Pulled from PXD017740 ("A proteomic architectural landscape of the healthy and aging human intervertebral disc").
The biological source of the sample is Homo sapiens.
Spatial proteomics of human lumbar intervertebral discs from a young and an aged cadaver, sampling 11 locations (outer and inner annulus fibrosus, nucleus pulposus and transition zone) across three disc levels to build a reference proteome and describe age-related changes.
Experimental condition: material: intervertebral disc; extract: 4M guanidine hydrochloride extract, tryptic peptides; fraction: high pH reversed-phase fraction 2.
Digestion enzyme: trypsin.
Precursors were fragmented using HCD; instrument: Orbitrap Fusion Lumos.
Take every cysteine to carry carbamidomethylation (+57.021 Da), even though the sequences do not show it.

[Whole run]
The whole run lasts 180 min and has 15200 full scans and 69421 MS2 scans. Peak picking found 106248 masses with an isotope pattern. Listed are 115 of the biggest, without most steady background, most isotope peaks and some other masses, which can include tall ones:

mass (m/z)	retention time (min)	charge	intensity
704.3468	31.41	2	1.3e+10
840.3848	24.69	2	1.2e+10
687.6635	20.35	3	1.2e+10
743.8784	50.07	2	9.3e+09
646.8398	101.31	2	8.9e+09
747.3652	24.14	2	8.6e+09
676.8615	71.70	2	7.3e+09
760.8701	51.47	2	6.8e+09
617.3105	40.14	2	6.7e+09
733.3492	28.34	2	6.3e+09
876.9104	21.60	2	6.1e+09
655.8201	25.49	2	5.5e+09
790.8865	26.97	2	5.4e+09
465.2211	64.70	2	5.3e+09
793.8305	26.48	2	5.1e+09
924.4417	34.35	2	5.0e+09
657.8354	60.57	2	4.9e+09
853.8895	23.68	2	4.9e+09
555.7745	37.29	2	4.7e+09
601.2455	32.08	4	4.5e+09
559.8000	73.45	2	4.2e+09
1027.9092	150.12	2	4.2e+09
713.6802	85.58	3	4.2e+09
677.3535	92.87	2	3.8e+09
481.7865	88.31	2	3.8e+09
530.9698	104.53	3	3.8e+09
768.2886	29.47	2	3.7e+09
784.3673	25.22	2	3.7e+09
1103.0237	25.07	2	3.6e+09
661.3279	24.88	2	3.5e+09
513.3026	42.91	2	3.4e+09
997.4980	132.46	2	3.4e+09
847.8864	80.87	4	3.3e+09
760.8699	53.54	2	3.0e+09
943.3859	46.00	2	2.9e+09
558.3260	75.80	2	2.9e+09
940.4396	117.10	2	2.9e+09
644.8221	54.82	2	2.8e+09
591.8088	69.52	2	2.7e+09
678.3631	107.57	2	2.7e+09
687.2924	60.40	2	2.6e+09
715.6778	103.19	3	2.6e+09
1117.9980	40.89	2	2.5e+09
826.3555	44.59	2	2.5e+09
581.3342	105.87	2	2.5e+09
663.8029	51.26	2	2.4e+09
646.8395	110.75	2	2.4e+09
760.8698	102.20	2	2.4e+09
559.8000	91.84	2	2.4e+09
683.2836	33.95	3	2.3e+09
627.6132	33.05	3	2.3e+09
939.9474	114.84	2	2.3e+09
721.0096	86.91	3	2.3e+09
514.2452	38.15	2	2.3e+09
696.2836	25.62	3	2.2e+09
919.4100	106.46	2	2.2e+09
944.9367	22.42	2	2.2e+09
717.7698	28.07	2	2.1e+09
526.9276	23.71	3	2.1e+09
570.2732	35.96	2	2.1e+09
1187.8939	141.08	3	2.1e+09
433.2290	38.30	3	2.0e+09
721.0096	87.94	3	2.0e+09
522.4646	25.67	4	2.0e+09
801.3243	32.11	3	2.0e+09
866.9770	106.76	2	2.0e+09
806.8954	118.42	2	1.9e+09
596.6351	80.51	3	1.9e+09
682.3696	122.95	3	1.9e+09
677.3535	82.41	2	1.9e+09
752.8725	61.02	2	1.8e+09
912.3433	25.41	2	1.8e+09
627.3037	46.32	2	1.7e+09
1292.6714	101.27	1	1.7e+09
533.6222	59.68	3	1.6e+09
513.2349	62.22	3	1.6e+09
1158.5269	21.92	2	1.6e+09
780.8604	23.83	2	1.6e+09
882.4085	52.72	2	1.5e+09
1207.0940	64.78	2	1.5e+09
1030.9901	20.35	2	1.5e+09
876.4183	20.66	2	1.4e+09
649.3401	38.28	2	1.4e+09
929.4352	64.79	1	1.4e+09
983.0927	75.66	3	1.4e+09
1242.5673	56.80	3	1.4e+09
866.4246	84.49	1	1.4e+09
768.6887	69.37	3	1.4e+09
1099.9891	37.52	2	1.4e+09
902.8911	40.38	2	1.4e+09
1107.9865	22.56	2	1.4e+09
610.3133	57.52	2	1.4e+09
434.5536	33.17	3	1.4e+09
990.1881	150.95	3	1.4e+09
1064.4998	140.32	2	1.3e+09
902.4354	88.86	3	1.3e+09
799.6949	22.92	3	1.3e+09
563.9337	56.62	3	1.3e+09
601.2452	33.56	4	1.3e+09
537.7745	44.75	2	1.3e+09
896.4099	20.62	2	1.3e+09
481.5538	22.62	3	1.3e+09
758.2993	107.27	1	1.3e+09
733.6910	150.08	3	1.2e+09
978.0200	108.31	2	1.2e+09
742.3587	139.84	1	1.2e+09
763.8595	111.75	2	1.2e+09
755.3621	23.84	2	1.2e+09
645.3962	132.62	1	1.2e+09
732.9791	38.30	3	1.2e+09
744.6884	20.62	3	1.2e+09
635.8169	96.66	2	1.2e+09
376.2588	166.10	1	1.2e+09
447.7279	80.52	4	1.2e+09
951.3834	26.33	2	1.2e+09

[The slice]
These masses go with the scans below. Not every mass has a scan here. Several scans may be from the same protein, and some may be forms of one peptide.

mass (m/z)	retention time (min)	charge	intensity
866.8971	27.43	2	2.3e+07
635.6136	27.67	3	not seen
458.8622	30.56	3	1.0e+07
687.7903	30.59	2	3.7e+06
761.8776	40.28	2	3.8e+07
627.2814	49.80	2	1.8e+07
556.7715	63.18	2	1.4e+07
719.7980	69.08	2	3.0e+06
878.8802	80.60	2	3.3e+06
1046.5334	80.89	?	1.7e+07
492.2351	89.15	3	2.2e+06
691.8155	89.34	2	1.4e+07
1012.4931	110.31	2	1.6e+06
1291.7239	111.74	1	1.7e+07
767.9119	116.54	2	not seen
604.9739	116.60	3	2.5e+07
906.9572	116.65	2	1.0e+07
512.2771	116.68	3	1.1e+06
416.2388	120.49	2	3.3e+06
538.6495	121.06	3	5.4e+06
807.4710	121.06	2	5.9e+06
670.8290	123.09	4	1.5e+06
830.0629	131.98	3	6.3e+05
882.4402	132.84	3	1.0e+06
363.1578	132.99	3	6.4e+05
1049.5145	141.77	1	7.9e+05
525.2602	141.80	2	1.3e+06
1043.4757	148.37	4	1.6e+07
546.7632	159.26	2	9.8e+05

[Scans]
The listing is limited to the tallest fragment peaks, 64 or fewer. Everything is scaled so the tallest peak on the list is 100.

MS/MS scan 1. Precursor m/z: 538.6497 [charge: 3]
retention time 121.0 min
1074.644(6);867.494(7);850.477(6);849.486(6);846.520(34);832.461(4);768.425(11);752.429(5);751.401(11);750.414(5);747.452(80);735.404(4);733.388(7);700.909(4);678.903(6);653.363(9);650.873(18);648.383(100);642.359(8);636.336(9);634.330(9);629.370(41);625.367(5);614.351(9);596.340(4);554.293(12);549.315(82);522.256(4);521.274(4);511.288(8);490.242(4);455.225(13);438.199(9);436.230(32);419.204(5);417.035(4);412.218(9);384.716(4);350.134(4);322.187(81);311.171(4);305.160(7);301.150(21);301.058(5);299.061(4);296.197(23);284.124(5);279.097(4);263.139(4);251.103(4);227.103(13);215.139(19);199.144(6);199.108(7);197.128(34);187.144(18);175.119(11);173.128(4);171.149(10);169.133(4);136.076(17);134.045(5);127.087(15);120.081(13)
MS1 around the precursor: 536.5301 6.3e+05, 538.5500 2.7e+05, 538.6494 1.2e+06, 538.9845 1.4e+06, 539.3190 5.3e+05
ID: ITVPEGK(+43.01)VVVLNFR
Reliability: good
Other possibilities: none found
What each peak is: immonium F = 120.081 | int(VV-CO) = 171.149 | y1 = 175.119 | a2 = 187.144 | b2-H2O = 197.128 | int(PE-CO) = 199.108 | int(VV) = 199.144 | b2 = 215.139 | int(PE) = 227.103 | int(PEG) = 284.124 | b3-H2O = 296.197 | y2-NH3 = 305.160 | y2 = 322.187 | b7++ = 384.716 | y3-NH3 = 419.204 | y3 = 436.230 | int(PEGK(+43.01)) = 455.225 | y4 = 549.315 | int(PEGK(+43.01)V) = 554.293 | y11-NH3++ = 642.359 | y5 = 648.383 | y11++ = 650.873 | int(PEGK(+43.01)VV) = 653.363 | y6 = 747.452 | b7-H2O = 750.414 | b7-NH3 = 751.401 | b7 = 768.425 | y7 = 846.520 | b8-H2O = 849.486 | b8 = 867.494 | y9 = 1074.644

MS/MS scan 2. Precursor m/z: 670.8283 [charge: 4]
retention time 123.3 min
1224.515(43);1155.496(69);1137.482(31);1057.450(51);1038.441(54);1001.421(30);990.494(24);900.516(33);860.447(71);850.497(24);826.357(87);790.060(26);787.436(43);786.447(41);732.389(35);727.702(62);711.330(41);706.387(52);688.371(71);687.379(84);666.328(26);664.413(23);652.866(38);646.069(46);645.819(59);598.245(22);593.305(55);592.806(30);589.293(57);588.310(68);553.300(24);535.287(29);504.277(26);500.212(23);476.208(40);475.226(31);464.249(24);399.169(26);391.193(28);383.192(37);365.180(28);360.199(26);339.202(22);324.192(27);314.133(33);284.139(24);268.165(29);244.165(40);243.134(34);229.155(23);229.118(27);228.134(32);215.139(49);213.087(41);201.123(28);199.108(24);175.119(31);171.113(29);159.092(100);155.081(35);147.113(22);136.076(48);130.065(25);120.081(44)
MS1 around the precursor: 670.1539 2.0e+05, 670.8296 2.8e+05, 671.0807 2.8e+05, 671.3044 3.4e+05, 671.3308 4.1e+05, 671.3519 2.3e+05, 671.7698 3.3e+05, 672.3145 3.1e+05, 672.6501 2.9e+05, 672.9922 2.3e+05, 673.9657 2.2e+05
ID: TPN(+0.98)WPDRDYPAGVTCVWHIVAPK
Reliability: fair
Other possibilities: none found
What each peak is: immonium Y = 136.076 | y1 = 147.113 | immonium W = 159.092 | a2 = 171.113 | b2 = 199.108 | y2 = 244.165 | b3 = 314.133 | b4 = 500.212 | y6 = 664.413 | precursor-H2O++++ = 666.328 | y19+++ = 727.702 | y7 = 850.497

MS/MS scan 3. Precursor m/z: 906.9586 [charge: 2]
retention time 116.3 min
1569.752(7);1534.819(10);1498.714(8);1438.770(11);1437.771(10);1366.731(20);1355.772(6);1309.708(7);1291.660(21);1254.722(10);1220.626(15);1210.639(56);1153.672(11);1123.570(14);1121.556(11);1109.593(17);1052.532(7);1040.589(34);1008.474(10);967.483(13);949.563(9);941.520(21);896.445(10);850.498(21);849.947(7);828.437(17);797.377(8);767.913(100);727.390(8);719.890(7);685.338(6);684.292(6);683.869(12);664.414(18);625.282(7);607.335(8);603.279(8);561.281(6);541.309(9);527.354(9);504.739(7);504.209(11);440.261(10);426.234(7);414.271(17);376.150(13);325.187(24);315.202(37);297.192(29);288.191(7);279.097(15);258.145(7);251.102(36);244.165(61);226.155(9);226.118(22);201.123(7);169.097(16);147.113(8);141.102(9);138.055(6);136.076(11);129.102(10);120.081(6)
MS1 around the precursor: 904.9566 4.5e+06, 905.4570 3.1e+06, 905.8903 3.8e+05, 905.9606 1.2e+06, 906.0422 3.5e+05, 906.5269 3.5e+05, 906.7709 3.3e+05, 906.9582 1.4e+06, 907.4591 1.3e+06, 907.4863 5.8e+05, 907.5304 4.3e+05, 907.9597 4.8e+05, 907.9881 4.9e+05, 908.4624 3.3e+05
ID: DYPAGVTCVWHIVAPK
Reliability: firm
Other possibilities: none found
What each peak is: y1-H2O = 129.102 | immonium Y = 136.076 | int(PA-CO) = 141.102 | y1 = 147.113 | int(PA) = 169.097 | int(VT) = 201.123 | int(PAG) = 226.118 | y2-H2O = 226.155 | y2 = 244.165 | a2 = 251.102 | int(GVT) = 258.145 | b2 = 279.097 | y3-H2O = 297.192 | y3 = 315.202 | int(PAGV) = 325.187 | b3 = 376.150 | y4 = 414.271 | int(PAGVT) = 426.234 | b5 = 504.209 | y5 = 527.354 | b6 = 603.279 | y6 = 664.414 | y12++ = 683.869 | y14++ = 767.913 | y7 = 850.498 | y8 = 949.563 | y9 = 1109.593 | y10 = 1210.639 | y11 = 1309.708 | y12 = 1366.731 | y13 = 1437.771 | y13 isotope = 1438.770 | b13 = 1498.714 | y14 = 1534.819 | b14 = 1569.752

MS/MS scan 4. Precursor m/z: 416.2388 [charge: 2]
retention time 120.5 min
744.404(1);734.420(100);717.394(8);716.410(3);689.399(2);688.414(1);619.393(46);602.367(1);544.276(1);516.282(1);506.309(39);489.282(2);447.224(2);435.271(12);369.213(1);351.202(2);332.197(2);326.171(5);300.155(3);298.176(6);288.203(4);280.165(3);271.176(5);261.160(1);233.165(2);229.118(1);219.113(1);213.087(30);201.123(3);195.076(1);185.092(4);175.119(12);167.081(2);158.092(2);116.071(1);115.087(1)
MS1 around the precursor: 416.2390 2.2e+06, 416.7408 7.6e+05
ID: SVP(+15.99)PFLR
Reliability: speculative
Other possibilities: SVPP(+15.99)FLR - speculative
What each peak is, taking the likeliest candidate: y1-NH3 = 158.092 | y1 = 175.119 | y2-NH3 = 271.176 | y2 = 288.203 | b3 = 300.155 | y3 = 435.271 | a5 = 516.282 | b5 = 544.276

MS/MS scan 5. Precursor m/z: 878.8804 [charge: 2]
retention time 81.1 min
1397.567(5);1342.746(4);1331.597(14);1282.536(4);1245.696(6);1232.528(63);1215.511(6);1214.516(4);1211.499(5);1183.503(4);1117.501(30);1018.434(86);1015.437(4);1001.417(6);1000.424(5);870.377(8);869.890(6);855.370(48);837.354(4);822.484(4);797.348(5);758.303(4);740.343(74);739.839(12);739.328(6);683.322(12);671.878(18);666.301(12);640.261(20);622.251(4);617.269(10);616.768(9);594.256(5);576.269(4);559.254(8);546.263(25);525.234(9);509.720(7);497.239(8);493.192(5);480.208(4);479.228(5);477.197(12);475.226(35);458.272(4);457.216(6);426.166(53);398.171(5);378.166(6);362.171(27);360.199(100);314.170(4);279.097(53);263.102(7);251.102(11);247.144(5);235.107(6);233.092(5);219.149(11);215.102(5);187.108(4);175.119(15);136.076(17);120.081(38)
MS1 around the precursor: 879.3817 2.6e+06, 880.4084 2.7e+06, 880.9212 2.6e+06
ID: YDFVDVYN(+0.98)GHAN(+0.98)GQR
Reliability: firm
Other possibilities: none found
What each peak is: immonium F = 120.081 | immonium Y = 136.076 | y1 = 175.119 | int(VD-CO) = 187.108 | int(VD) = 215.102 | int(FV-CO) = 219.149 | int(DF-CO) = 235.107 | int(FV) = 247.144 | a2 = 251.102 | int(DF) = 263.102 | b2 = 279.097 | int(VDV) = 314.170 | y3 = 360.199 | int(DFV) = 362.171 | int(DVY) = 378.166 | a3 = 398.171 | b3 = 426.166 | y4-H2O = 457.216 | y4 = 475.226 | int(DFVD) = 477.197 | int(DVYN(+0.98)) = 493.192 | a4 = 497.239 | y9++ = 509.720 | b4 = 525.234 | y5 = 546.263 | y10++ = 559.254 | y11++ = 616.768 | y11++ isotope = 617.269 | b5-H2O = 622.251 | b5 = 640.261 | y12++ = 666.301 | y6 = 683.322 | b6 = 739.328 | y13++ = 739.839 | y7 = 740.343 | y14++ = 797.348 | y8 = 855.370 | y9 = 1018.434 | y10 = 1117.501 | a10 = 1183.503 | b10 = 1211.499 | y11-H2O = 1214.516 | y11-NH3 = 1215.511 | y11 = 1232.528 | b11 = 1282.536 | y12 = 1331.597 | b12 = 1397.567

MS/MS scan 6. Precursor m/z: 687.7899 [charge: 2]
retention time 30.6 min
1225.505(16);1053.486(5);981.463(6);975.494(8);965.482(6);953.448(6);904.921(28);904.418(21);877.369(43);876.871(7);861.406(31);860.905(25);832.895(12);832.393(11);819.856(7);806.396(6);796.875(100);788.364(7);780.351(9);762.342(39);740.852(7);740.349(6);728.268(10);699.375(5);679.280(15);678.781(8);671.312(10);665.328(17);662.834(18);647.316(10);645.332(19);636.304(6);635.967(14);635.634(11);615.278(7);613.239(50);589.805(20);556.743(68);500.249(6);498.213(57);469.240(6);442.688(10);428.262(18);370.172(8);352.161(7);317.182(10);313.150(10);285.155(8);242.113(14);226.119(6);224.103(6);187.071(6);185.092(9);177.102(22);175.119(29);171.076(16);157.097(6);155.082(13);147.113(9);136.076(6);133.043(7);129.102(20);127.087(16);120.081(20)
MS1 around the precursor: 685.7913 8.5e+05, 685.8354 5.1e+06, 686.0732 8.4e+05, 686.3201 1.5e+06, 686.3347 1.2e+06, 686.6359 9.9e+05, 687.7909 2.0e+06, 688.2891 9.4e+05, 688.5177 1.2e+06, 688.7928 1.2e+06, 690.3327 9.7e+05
ID: FDVERDN(+0.98)YCR
Reliability: firm
Other possibilities: none found
What each peak is: immonium F = 120.081 | immonium C(cam) = 133.043 | immonium Y = 136.076 | y1 = 175.119 | y6++ = 442.688 | y3 = 498.213 | int(DVER) = 500.249 | y8++ = 556.743 | y4 = 613.239 | b5 = 647.316 | precursor-H2O++ = 678.781 | precursor-NH3++ = 679.280 | y5 = 728.268 | b6 = 762.342 | b7 = 877.369

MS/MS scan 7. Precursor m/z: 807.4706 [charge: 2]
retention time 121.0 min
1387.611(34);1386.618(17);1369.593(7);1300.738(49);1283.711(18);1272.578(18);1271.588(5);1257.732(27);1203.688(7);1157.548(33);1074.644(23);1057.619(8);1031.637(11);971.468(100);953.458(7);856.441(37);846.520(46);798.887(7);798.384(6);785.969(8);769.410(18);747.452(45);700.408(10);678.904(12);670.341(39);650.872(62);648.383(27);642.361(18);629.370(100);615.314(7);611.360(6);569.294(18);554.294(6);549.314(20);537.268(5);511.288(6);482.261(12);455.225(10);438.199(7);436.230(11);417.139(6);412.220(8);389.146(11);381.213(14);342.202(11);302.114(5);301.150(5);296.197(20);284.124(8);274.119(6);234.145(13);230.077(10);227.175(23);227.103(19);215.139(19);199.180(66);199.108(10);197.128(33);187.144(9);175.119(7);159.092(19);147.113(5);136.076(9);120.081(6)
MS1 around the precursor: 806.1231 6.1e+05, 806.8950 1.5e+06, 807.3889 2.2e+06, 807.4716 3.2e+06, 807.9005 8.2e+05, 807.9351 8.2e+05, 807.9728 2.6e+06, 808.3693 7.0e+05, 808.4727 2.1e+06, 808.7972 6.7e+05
The same neutral mass as scan 1, in a different charge state and at about the same time. Recurring here: scan 1's y1, y3, y4, y5, y6, y7, y9 and y11++.
ID: ITVPEGK(+43.01)VVVLNFR
Reliability: good
Other possibilities: none found
What each peak is: immonium F = 120.081 | y1 = 175.119 | a2 = 187.144 | b2-H2O = 197.128 | b2 = 215.139 | int(PEG) = 284.124 | b3-H2O = 296.197 | y3 = 436.230 | int(PEGK(+43.01)) = 455.225 | y4 = 549.314 | int(PEGK(+43.01)V) = 554.294 | y11-NH3++ = 642.361 | y5 = 648.383 | y11++ = 650.872 | y12++ = 700.408 | y6 = 747.452 | y7 = 846.520 | y9-NH3 = 1057.619 | y9 = 1074.644 | y10 = 1203.688 | y11-NH3 = 1283.711 | y11 = 1300.738

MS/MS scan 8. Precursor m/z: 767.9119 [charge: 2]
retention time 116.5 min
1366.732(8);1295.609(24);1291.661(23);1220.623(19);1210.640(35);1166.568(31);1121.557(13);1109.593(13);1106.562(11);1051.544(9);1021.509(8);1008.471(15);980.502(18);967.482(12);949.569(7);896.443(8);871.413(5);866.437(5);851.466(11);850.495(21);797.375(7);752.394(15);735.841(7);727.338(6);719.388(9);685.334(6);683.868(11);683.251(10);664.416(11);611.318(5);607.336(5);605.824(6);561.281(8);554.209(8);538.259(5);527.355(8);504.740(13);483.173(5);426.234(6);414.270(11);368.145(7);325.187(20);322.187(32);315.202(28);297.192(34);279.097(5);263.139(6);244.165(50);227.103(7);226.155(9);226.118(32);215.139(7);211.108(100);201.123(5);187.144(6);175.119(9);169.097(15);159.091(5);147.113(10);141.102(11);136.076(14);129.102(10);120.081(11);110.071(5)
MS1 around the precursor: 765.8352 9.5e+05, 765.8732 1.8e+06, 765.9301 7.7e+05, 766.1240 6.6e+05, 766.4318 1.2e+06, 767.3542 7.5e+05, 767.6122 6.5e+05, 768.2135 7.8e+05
Against scan 3, the neutral mass is about 278.09 Da lighter. The peaks in common include that scan's y5, y6, y7, y8, y9, y10, y12 and y12++. Moved by the same mass: that scan's b5 to 226.118 (b3 here), b6 to 325.187 (b4 here), b13 to 1220.623 (b11 here), b14 to 1291.661 (b12 here).
ID: PAGVTCVWHIVAPK
Reliability: firm
Other possibilities: none found
What each peak is: immonium H = 110.071 | y1-H2O = 129.102 | a2 = 141.102 | y1 = 147.113 | immonium W = 159.091 | b2 = 169.097 | int(VT) = 201.123 | b3 = 226.118 | y2-H2O = 226.155 | y2 = 244.165 | y3-H2O = 297.192 | y3 = 315.202 | b4 = 325.187 | y4 = 414.270 | b5 = 426.234 | b9++ = 504.740 | y5 = 527.355 | b10++ = 561.281 | y10++ = 605.824 | y6 = 664.416 | y12++ = 683.868 | b7 = 685.334 | y13++ = 719.388 | y7 = 850.495 | b8 = 871.413 | y8 = 949.569 | b9 = 1008.471 | y9 = 1109.593 | b10 = 1121.557 | y10 = 1210.640 | b11 = 1220.623 | b12 = 1291.661 | y12 = 1366.732

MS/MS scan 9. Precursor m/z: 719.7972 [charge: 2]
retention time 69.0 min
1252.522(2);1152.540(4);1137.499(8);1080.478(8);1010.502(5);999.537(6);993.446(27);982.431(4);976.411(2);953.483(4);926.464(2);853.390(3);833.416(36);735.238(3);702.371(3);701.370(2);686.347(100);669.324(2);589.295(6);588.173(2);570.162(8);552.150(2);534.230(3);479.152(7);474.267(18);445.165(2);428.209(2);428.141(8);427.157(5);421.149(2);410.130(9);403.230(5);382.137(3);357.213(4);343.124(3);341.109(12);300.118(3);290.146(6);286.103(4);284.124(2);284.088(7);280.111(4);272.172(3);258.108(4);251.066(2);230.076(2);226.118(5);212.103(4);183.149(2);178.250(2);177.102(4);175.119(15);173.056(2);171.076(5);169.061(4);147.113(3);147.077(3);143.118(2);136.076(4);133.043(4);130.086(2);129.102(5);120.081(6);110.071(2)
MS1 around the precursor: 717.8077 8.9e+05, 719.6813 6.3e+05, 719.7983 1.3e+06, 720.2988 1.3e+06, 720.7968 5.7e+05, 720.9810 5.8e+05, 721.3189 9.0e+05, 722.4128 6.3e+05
ID: EGDGSCFPDALDR
Reliability: firm
Other possibilities: none found
What each peak is: immonium F = 120.081 | immonium C(cam) = 133.043 | b2-H2O = 169.061 | int(GD) = 173.056 | y1 = 175.119 | int(GDG) = 230.076 | b3-H2O = 284.088 | int(PDA) = 284.124 | y2 = 290.146 | b4-H2O = 341.109 | y3 = 403.230 | b5-H2O = 428.141 | y4 = 474.267 | b6-H2O = 588.173 | y5 = 589.295 | y6-NH3 = 669.324 | y6 = 686.347 | b7-H2O = 735.238 | y7 = 833.416 | y8-NH3 = 976.411 | y8 = 993.446 | y9 = 1080.478 | y10 = 1137.499 | y11 = 1252.522

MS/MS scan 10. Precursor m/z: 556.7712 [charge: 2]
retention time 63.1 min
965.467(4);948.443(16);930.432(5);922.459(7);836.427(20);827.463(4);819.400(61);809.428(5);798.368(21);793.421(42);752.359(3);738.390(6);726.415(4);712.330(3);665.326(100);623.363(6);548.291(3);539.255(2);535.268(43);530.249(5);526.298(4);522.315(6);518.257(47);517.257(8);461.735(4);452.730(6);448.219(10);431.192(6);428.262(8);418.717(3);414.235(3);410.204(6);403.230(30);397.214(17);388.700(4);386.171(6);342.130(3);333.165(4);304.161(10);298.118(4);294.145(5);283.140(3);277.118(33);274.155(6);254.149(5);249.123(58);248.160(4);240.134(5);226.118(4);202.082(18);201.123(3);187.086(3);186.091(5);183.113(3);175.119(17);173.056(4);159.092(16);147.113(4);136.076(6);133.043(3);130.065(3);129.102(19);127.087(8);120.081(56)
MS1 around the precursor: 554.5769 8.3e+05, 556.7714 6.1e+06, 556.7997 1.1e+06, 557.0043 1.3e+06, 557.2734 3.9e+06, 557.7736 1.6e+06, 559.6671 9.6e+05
ID: FEK(+43.01)FDVER
Reliability: good
Other possibilities: none found
What each peak is: immonium F = 120.081 | y1 = 175.119 | a2 = 249.123 | b2 = 277.118 | y2 = 304.161 | y5++ = 333.165 | y3 = 403.230 | y6-NH3++ = 410.204 | y6++ = 418.717 | b3-NH3 = 431.192 | b3 = 448.219 | y4 = 518.257 | y5 = 665.326 | y6-NH3 = 819.400 | y6 = 836.427 | y7-NH3 = 948.443 | y7 = 965.467

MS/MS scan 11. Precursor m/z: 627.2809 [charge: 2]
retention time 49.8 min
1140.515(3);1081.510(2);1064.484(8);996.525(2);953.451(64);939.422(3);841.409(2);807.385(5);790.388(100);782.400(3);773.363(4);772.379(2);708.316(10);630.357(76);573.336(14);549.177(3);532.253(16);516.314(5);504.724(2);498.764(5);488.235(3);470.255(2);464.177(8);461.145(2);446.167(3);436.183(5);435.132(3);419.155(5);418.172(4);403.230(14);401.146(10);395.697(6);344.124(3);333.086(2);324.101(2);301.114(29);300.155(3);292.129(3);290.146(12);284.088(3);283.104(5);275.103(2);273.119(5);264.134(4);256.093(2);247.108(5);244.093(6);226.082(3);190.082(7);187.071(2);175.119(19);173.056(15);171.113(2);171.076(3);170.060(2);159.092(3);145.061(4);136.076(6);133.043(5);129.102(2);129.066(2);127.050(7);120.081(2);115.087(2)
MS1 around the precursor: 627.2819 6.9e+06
ID: GDQYCGGLLDR
Reliability: firm
Other possibilities: none found
What each peak is: immonium C(cam) = 133.043 | immonium Y = 136.076 | a2 = 145.061 | int(GL) = 171.113 | b2 = 173.056 | y1 = 175.119 | int(DQ) = 244.093 | int(QY-CO) = 264.134 | a3 = 273.119 | b3-H2O = 283.104 | b3-NH3 = 284.088 | y2 = 290.146 | int(QY) = 292.129 | b3 = 301.114 | int(YC) = 324.101 | y7++ = 395.697 | y3 = 403.230 | a4 = 436.183 | b4-H2O = 446.167 | b4 = 464.177 | y4 = 516.314 | y9-H2O++ = 532.253 | y5 = 573.336 | y6 = 630.357 | y7-H2O = 772.379 | y7-NH3 = 773.363 | y7 = 790.388 | y8 = 953.451 | y9-NH3 = 1064.484 | y9 = 1081.510

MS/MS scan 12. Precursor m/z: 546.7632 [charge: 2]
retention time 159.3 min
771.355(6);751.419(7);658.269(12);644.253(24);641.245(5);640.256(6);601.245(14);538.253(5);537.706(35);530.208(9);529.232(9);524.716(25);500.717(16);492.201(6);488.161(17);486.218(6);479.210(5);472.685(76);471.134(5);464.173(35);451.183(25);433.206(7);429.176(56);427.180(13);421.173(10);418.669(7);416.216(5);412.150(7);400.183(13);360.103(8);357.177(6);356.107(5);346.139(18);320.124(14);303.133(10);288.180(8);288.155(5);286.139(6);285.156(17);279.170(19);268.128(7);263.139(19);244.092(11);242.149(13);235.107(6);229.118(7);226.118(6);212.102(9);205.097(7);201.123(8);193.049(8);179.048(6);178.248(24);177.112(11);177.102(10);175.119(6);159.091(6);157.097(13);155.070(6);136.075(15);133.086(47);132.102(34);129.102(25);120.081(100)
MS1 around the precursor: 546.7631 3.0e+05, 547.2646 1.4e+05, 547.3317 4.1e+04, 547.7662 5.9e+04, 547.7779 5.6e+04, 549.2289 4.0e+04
ID: (+43.01)-LQDEDLGFL
Reliability: good
Other possibilities: none found
What each peak is: immonium F = 120.081 | a1 = 129.102 | y1 = 132.102 | b1 = 157.097 | b2-NH3 = 268.128 | y2 = 279.170 | b2 = 285.156 | int(DLG) = 286.139 | int(DED) = 360.103 | b3 = 400.183 | int(DLGF) = 433.206 | int(QDED) = 488.161 | precursor-NH3++ = 538.253 | b5 = 644.253

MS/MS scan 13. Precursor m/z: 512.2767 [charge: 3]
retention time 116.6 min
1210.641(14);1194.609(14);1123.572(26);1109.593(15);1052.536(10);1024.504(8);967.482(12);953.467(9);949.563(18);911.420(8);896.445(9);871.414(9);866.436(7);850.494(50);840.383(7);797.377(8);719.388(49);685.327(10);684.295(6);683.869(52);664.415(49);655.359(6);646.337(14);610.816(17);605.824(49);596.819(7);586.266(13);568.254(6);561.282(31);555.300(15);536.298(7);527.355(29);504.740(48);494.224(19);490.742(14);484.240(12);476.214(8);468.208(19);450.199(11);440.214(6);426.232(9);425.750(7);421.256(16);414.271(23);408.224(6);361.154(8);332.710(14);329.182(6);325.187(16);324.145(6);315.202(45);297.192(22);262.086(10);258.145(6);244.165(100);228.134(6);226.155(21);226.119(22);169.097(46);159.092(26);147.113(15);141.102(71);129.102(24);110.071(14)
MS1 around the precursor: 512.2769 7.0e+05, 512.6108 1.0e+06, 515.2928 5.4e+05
Same neutral mass as scan 8, at another charge and at about the same time. Shared peaks include that scan's y6, y7, y8, y9, y10, y10++, y12++ and y13++.
ID: PAGVTCVWHIVAPK
Reliability: firm
Other possibilities: none found
What each peak is: immonium H = 110.071 | y1-H2O = 129.102 | a2 = 141.102 | y1 = 147.113 | immonium W = 159.092 | b2 = 169.097 | b3 = 226.119 | y2-H2O = 226.155 | int(AGV) = 228.134 | y2 = 244.165 | int(GVT) = 258.145 | int(TC) = 262.086 | y3-H2O = 297.192 | y3 = 315.202 | int(WH) = 324.145 | b4 = 325.187 | int(AGVT) = 329.182 | y6++ = 332.710 | int(VTC) = 361.154 | b5-H2O = 408.224 | y4 = 414.271 | int(HIVA) = 421.256 | y7++ = 425.750 | b5 = 426.232 | b9++ = 504.740 | y5 = 527.355 | int(VWHI) = 536.298 | y9++ = 555.300 | b10++ = 561.282 | b6-H2O = 568.254 | b6 = 586.266 | y10-H2O++ = 596.819 | y10++ = 605.824 | b11++ = 610.816 | b12++ = 646.337 | y11++ = 655.359 | y6 = 664.415 | y12++ = 683.869 | b7 = 685.327 | y13++ = 719.388 | y7 = 850.494 | b8 = 871.414 | y8 = 949.563 | y9 = 1109.593 | y10 = 1210.641

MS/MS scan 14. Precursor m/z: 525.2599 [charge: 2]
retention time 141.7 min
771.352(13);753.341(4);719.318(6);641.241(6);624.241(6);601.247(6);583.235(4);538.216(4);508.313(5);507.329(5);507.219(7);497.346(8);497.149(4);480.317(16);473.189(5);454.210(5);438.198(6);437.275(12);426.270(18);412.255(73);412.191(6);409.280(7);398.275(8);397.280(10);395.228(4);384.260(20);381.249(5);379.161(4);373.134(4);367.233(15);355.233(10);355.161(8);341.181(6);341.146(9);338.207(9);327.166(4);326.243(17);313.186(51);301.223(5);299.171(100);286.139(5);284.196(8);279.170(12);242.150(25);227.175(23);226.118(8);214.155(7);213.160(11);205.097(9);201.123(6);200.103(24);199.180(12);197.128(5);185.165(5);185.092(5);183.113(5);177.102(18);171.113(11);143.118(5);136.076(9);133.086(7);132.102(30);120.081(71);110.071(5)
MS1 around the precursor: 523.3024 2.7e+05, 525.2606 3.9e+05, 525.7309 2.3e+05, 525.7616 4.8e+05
Compared with scan 12, this peptide measures about 43.01 Da lighter. Shared peaks include scan 12's y1 and y2. Moved by the same mass: that scan's b2 to 242.150, b5 to 601.247.
ID: LQDEDLGFL
Reliability: good
Other possibilities: none found
What each peak is: immonium F = 120.081 | y1 = 132.102 | a2 = 214.155 | b2 = 242.150 | y2 = 279.170 | int(DLG) = 286.139 | int(QDE) = 373.134 | int(DEDL) = 473.189 | b5-H2O = 583.235 | b5 = 601.247 | b7-H2O = 753.341 | b7 = 771.352

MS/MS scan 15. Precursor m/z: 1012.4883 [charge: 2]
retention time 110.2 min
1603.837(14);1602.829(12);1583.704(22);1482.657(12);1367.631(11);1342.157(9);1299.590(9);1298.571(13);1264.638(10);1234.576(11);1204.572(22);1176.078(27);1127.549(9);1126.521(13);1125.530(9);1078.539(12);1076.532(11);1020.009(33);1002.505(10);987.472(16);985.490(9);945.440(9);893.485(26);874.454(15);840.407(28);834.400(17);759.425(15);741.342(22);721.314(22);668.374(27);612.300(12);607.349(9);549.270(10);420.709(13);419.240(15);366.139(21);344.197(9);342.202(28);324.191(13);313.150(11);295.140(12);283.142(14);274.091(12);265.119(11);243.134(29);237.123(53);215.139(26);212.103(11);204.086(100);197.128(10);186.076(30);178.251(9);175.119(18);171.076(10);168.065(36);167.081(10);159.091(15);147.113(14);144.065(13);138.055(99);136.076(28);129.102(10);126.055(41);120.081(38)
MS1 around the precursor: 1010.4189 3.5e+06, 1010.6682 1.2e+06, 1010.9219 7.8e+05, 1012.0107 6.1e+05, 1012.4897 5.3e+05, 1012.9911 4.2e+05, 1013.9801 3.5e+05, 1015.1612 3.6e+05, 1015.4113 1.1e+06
ID: EIVVTDYSDQN(+0.98)LQELEK
Reliability: firm
Other possibilities: none found
What each peak is: y1-H2O = 129.102 | immonium Y = 136.076 | y1 = 147.113 | a2 = 215.139 | b2 = 243.134 | b3-H2O = 324.191 | b3 = 342.202 | y6 = 759.425 | y7 = 874.454 | y8-NH3 = 985.490 | y8 = 1002.505 | y10 = 1204.572 | y11 = 1367.631 | y12 = 1482.657 | y13 = 1583.704

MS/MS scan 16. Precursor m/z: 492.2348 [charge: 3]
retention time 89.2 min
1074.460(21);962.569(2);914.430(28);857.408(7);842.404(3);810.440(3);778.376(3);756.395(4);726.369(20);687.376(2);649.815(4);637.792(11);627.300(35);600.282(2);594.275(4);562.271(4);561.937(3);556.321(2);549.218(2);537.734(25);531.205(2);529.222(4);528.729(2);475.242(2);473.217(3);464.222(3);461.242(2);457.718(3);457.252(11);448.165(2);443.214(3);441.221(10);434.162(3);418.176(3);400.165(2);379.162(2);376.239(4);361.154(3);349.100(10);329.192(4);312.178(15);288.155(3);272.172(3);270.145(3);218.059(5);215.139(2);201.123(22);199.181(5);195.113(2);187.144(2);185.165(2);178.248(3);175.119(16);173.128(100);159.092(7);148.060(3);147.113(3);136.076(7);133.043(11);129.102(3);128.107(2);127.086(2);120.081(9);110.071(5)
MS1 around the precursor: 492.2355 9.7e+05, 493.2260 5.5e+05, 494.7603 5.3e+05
ID: SLSLCGMVWEHR
Reliability: firm
Other possibilities: none found
What each peak is: immonium H = 110.071 | immonium C(cam) = 133.043 | immonium W = 159.092 | a2 = 173.128 | y1 = 175.119 | b2 = 201.123 | int(CG) = 218.059 | b3-H2O = 270.145 | b3 = 288.155 | y2 = 312.178 | int(CGM) = 349.100 | int(SLC) = 361.154 | int(SLCG) = 418.176 | y3 = 441.221 | int(CGMV) = 448.165 | y7++ = 457.718 | y8-H2O++ = 528.729 | y8-NH3++ = 529.222 | y8++ = 537.734 | y9++ = 594.275 | b6-H2O = 600.282 | y4 = 627.300 | y10++ = 637.792 | y5 = 726.369 | y6 = 857.408 | y7 = 914.430 | y8 = 1074.460

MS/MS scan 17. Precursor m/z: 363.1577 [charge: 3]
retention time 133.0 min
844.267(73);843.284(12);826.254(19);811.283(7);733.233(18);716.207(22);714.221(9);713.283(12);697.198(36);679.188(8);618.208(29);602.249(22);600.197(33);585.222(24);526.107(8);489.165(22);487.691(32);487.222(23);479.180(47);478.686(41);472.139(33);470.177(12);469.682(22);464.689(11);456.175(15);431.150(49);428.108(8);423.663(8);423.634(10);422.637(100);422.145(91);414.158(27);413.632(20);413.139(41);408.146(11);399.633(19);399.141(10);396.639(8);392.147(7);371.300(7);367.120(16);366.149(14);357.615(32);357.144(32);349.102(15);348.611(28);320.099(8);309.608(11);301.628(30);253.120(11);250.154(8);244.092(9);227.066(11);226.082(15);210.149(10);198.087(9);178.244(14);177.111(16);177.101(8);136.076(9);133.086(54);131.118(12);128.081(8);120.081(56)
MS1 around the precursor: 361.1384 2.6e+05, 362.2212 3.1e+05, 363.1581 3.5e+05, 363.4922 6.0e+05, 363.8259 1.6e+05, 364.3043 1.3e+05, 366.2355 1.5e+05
ID: LQDEDLGFL + a calcium ion in place of two protons (+37.947 Da) (site open)
Reliability: tentative
Other possibilities: none found
What each peak is: immonium F = 120.081 | y5 = 602.249 | y6-H2O = 713.283

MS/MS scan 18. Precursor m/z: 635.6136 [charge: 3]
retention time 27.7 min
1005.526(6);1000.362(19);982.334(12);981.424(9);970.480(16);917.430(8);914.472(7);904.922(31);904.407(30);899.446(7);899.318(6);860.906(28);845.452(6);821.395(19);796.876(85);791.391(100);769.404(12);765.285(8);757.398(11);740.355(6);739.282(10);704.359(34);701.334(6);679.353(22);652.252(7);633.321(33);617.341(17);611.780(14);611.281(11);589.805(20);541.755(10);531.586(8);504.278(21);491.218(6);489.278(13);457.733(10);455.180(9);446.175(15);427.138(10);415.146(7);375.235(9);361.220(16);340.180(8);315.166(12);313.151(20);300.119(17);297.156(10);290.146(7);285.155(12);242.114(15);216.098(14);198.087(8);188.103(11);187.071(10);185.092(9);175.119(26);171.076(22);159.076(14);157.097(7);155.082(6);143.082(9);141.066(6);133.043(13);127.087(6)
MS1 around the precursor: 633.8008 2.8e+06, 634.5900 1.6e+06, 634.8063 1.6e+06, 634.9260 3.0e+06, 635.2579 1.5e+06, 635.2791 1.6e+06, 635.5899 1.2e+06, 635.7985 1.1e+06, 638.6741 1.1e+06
ID: CEHPQSCTLSAEESIR selected as M+1
Reliability: firm
Other possibilities: none found
What each peak is: a1 = 133.043 | y1 = 175.119 | int(PQS) = 313.151 | y3 = 375.235 | b3 = 427.138 | y4 = 504.278 | y5 = 633.321 | b5 = 652.252 | y6 = 704.359 | b6 = 739.282 | y7 = 791.391 | b7 = 899.318 | b8 = 1000.362 | y9 = 1005.526

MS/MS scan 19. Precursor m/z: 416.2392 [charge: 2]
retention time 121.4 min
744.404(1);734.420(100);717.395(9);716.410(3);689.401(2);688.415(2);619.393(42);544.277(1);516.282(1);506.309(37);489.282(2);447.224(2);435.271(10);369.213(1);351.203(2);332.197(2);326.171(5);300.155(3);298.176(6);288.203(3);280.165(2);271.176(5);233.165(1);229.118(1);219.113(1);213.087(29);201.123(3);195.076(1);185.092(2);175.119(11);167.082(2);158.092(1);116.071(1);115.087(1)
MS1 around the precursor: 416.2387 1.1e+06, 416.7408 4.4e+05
ID: SVP(+15.99)PFLR
Reliability: speculative
Other possibilities: SVPP(+15.99)FLR - speculative
What each peak is, taking the likeliest candidate: y1-NH3 = 158.092 | y1 = 175.119 | y2-NH3 = 271.176 | y2 = 288.203 | b3 = 300.155 | y3 = 435.271 | a5 = 516.282 | b5 = 544.277

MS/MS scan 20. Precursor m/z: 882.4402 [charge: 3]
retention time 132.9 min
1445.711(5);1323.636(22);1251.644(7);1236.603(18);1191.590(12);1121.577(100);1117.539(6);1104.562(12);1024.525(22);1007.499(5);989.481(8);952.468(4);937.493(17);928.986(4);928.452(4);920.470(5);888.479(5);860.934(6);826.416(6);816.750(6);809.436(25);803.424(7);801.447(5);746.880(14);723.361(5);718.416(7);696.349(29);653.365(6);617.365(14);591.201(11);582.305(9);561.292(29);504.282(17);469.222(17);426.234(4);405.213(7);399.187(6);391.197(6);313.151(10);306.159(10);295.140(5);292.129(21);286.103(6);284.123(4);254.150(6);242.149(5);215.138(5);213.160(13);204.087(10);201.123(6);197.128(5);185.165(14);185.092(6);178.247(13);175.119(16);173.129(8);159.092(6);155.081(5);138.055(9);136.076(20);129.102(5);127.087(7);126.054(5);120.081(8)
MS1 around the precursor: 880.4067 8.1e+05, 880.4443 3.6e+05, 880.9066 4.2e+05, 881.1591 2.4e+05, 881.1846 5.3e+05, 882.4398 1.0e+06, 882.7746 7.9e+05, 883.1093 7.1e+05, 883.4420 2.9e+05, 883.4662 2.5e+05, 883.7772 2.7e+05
ID: LVYQITTSSESLSDPSQLNLYMR
Reliability: firm
Other possibilities: none found
What each peak is: immonium Y = 136.076 | int(SL-CO) = 173.129 | y1 = 175.119 | int(PS) = 185.092 | a2 = 185.165 | int(IT-H2O) = 197.128 | int(SL) = 201.123 | b2 = 213.160 | int(IT) = 215.138 | int(QI) = 242.149 | int(YQ) = 292.129 | int(PSQ-H2O) = 295.140 | y2 = 306.159 | int(PSQ) = 313.151 | int(VYQ) = 391.197 | int(YQI) = 405.213 | int(PSQL) = 426.234 | y3 = 469.222 | b4 = 504.282 | y9++ = 561.292 | y4 = 582.305 | b5 = 617.365 | int(PSQLNL) = 653.365 | y5 = 696.349 | b6 = 718.416 | b7-H2O = 801.447 | y6 = 809.436 | b8-H2O = 888.479 | y7-NH3 = 920.470 | y7 = 937.493 | y8-NH3 = 1007.499 | y8 = 1024.525 | b10-H2O = 1104.562 | y9 = 1121.577 | b11-H2O = 1191.590 | y10 = 1236.603 | y11 = 1323.636

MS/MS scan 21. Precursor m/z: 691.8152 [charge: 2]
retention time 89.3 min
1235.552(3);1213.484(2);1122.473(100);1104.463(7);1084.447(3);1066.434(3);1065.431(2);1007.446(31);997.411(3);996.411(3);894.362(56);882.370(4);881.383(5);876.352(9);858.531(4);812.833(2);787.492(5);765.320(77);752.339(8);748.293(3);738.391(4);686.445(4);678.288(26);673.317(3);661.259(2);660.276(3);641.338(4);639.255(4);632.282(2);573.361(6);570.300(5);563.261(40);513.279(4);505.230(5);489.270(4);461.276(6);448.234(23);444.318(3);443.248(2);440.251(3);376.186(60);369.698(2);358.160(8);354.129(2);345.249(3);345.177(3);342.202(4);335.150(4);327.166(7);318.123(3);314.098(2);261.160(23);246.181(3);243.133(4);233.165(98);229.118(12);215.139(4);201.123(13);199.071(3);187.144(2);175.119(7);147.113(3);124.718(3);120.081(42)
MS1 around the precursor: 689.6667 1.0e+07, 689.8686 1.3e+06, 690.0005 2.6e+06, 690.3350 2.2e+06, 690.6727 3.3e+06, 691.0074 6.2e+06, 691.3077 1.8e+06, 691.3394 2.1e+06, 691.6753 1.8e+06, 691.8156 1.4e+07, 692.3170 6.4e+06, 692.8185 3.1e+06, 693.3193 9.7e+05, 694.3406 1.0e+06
ID: FIDLESDN(+0.98)LCR
Reliability: firm
Other possibilities: none found
What each peak is: immonium F = 120.081 | y1 = 175.119 | int(ID-CO) = 201.123 | int(LE-CO) = 215.139 | int(ID) = 229.118 | a2 = 233.165 | int(LE) = 243.133 | b2 = 261.160 | y2-NH3 = 318.123 | y2 = 335.150 | int(IDL) = 342.202 | int(DLE) = 358.160 | b3 = 376.186 | y3 = 448.234 | a4 = 461.276 | b4 = 489.270 | y4 = 563.261 | y5-H2O = 660.276 | y5-NH3 = 661.259 | y5 = 678.288 | y6-NH3 = 748.293 | y6 = 765.320 | y7-H2O = 876.352 | y7 = 894.362 | y8 = 1007.446 | y9-H2O = 1104.463 | y9 = 1122.473 | y10 = 1235.552

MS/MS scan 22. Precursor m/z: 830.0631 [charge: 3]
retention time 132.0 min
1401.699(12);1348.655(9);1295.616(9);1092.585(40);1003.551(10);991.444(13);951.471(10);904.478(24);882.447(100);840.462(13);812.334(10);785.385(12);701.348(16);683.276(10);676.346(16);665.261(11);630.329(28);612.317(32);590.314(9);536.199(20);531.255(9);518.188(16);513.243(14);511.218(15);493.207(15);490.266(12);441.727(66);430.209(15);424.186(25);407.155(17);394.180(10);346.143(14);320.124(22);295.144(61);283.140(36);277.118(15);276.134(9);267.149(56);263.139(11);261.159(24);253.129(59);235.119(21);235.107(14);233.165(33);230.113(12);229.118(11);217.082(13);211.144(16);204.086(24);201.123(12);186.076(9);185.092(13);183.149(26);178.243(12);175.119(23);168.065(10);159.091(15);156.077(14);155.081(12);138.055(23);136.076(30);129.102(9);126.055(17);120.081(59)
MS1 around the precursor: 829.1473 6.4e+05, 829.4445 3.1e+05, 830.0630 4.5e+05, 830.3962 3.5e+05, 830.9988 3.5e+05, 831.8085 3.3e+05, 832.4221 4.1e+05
ID: FITQWGEESSGSSPLPGQFTVPH
Reliability: good
Other possibilities: none found
What each peak is: immonium F = 120.081 | y1 = 156.077 | immonium W = 159.091 | a2 = 233.165 | y2-H2O = 235.119 | y2 = 253.129 | b2 = 261.159 | int(PGQ) = 283.140 | int(PGQF) = 430.209 | y8++ = 441.727 | b4 = 490.266 | int(PGQFT) = 531.255 | y11++ = 590.314 | int(PGQFTV) = 630.329 | b5 = 676.346 | y8 = 882.447 | b8 = 991.444 | y10 = 1092.585

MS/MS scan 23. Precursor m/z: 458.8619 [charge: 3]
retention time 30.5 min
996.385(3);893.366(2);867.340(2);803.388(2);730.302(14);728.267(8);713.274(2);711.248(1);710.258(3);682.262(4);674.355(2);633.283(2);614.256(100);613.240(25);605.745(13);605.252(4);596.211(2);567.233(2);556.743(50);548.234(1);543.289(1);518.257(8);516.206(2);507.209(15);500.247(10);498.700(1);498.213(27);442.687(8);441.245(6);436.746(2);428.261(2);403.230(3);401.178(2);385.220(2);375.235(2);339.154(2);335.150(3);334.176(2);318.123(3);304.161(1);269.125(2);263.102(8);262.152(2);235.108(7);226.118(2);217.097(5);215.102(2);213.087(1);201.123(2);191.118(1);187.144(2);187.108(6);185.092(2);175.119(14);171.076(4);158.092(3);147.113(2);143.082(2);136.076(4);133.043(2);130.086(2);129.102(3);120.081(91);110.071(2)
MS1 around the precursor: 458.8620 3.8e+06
The same neutral mass as scan 6, at another charge and at about the same time. The peaks in common include scan 6's y1, y3, y4, y5, y6++ and y8++.
ID: FDVERDN(+0.98)YCR
Reliability: firm
Other possibilities: none found
What each peak is: immonium F = 120.081 | immonium C(cam) = 133.043 | immonium Y = 136.076 | y1-NH3 = 158.092 | y1 = 175.119 | int(DV-CO) = 187.108 | int(DV) = 215.102 | a2 = 235.108 | b2 = 263.102 | y2-NH3 = 318.123 | a3 = 334.176 | y2 = 335.150 | int(VER) = 385.220 | int(ERD) = 401.178 | y6++ = 442.687 | y3 = 498.213 | y7-NH3++ = 498.700 | int(DVER) = 500.247 | y7++ = 507.209 | int(ERDN(+0.98)) = 516.206 | y8-NH3++ = 548.234 | y8++ = 556.743 | y4-NH3 = 596.211 | y9-H2O++ = 605.252 | y9-NH3++ = 605.745 | y4 = 613.240 | y9++ = 614.256 | y5-H2O = 710.258 | y5 = 728.267 | y6-NH3 = 867.340 | y7-NH3 = 996.385

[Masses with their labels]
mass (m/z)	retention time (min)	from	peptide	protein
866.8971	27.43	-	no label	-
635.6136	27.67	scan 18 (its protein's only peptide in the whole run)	CEHPQSCTLSAEESIR selected as M+1	ITGBL1 (rests on one peptide)
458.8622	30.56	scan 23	FDVERDN(+0.98)YCR	PCOLCE2
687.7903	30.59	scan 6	FDVERDN(+0.98)YCR	PCOLCE2
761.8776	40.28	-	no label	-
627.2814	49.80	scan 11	GDQYCGGLLDR	PCOLCE2
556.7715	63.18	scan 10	FEK(+43.01)FDVER	PCOLCE2
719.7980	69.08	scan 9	EGDGSCFPDALDR	CHI3L1
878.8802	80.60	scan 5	YDFVDVYN(+0.98)GHAN(+0.98)GQR	PCOLCE2
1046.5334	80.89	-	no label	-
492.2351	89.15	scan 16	SLSLCGMVWEHR	CFB
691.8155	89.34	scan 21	FIDLESDN(+0.98)LCR	PCOLCE2
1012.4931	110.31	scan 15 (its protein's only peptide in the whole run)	EIVVTDYSDQN(+0.98)LQELEK	NNMT (rests on one peptide)
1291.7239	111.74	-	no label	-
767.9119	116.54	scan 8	PAGVTCVWHIVAPK	PCOLCE2
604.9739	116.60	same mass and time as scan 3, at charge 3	DYPAGVTCVWHIVAPK	PCOLCE2
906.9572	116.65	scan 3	DYPAGVTCVWHIVAPK	PCOLCE2
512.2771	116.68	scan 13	PAGVTCVWHIVAPK	PCOLCE2
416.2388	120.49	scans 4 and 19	SVP(+15.99)PFLR (only a guess)	CHI3L1, if the peptide is right
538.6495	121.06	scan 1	ITVPEGK(+43.01)VVVLNFR	PCOLCE2
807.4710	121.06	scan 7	ITVPEGK(+43.01)VVVLNFR	PCOLCE2
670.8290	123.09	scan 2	TPN(+0.98)WPDRDYPAGVTCVWHIVAPK (uncertain)	PCOLCE2, if the peptide is right
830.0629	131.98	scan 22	FITQWGEESSGSSPLPGQFTVPH	PAM
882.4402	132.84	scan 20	LVYQITTSSESLSDPSQLNLYMR	MAMDC2
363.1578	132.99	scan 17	LQDEDLGFL with a calcium ion in place of two protons (+37.947 Da); the site is not settled (only a guess)	CFB, if the peptide is right
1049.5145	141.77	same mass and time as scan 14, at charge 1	LQDEDLGFL	CFB
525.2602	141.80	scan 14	LQDEDLGFL	CFB
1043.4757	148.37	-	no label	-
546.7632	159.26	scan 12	(+43.01)-LQDEDLGFL	CFB

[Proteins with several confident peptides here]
- Scans 1, 3, 5, 6, 7, 8, 10, 11, 13, 21 and 23: 8 peptides of Procollagen C-endopeptidase enhancer 2 (PCOLCE2, Q9UKZ9). These scans cover residues 63-102, 150-160, 174-189 and 197-209 of its 415 residues. Scan 2 may belong here too.
- Scans 12, 14 and 16: 2 peptides of Complement factor B (CFB, P00751). These scans cover residues 474-485 and 756-764 of its 764 residues. Scan 17 may belong here too.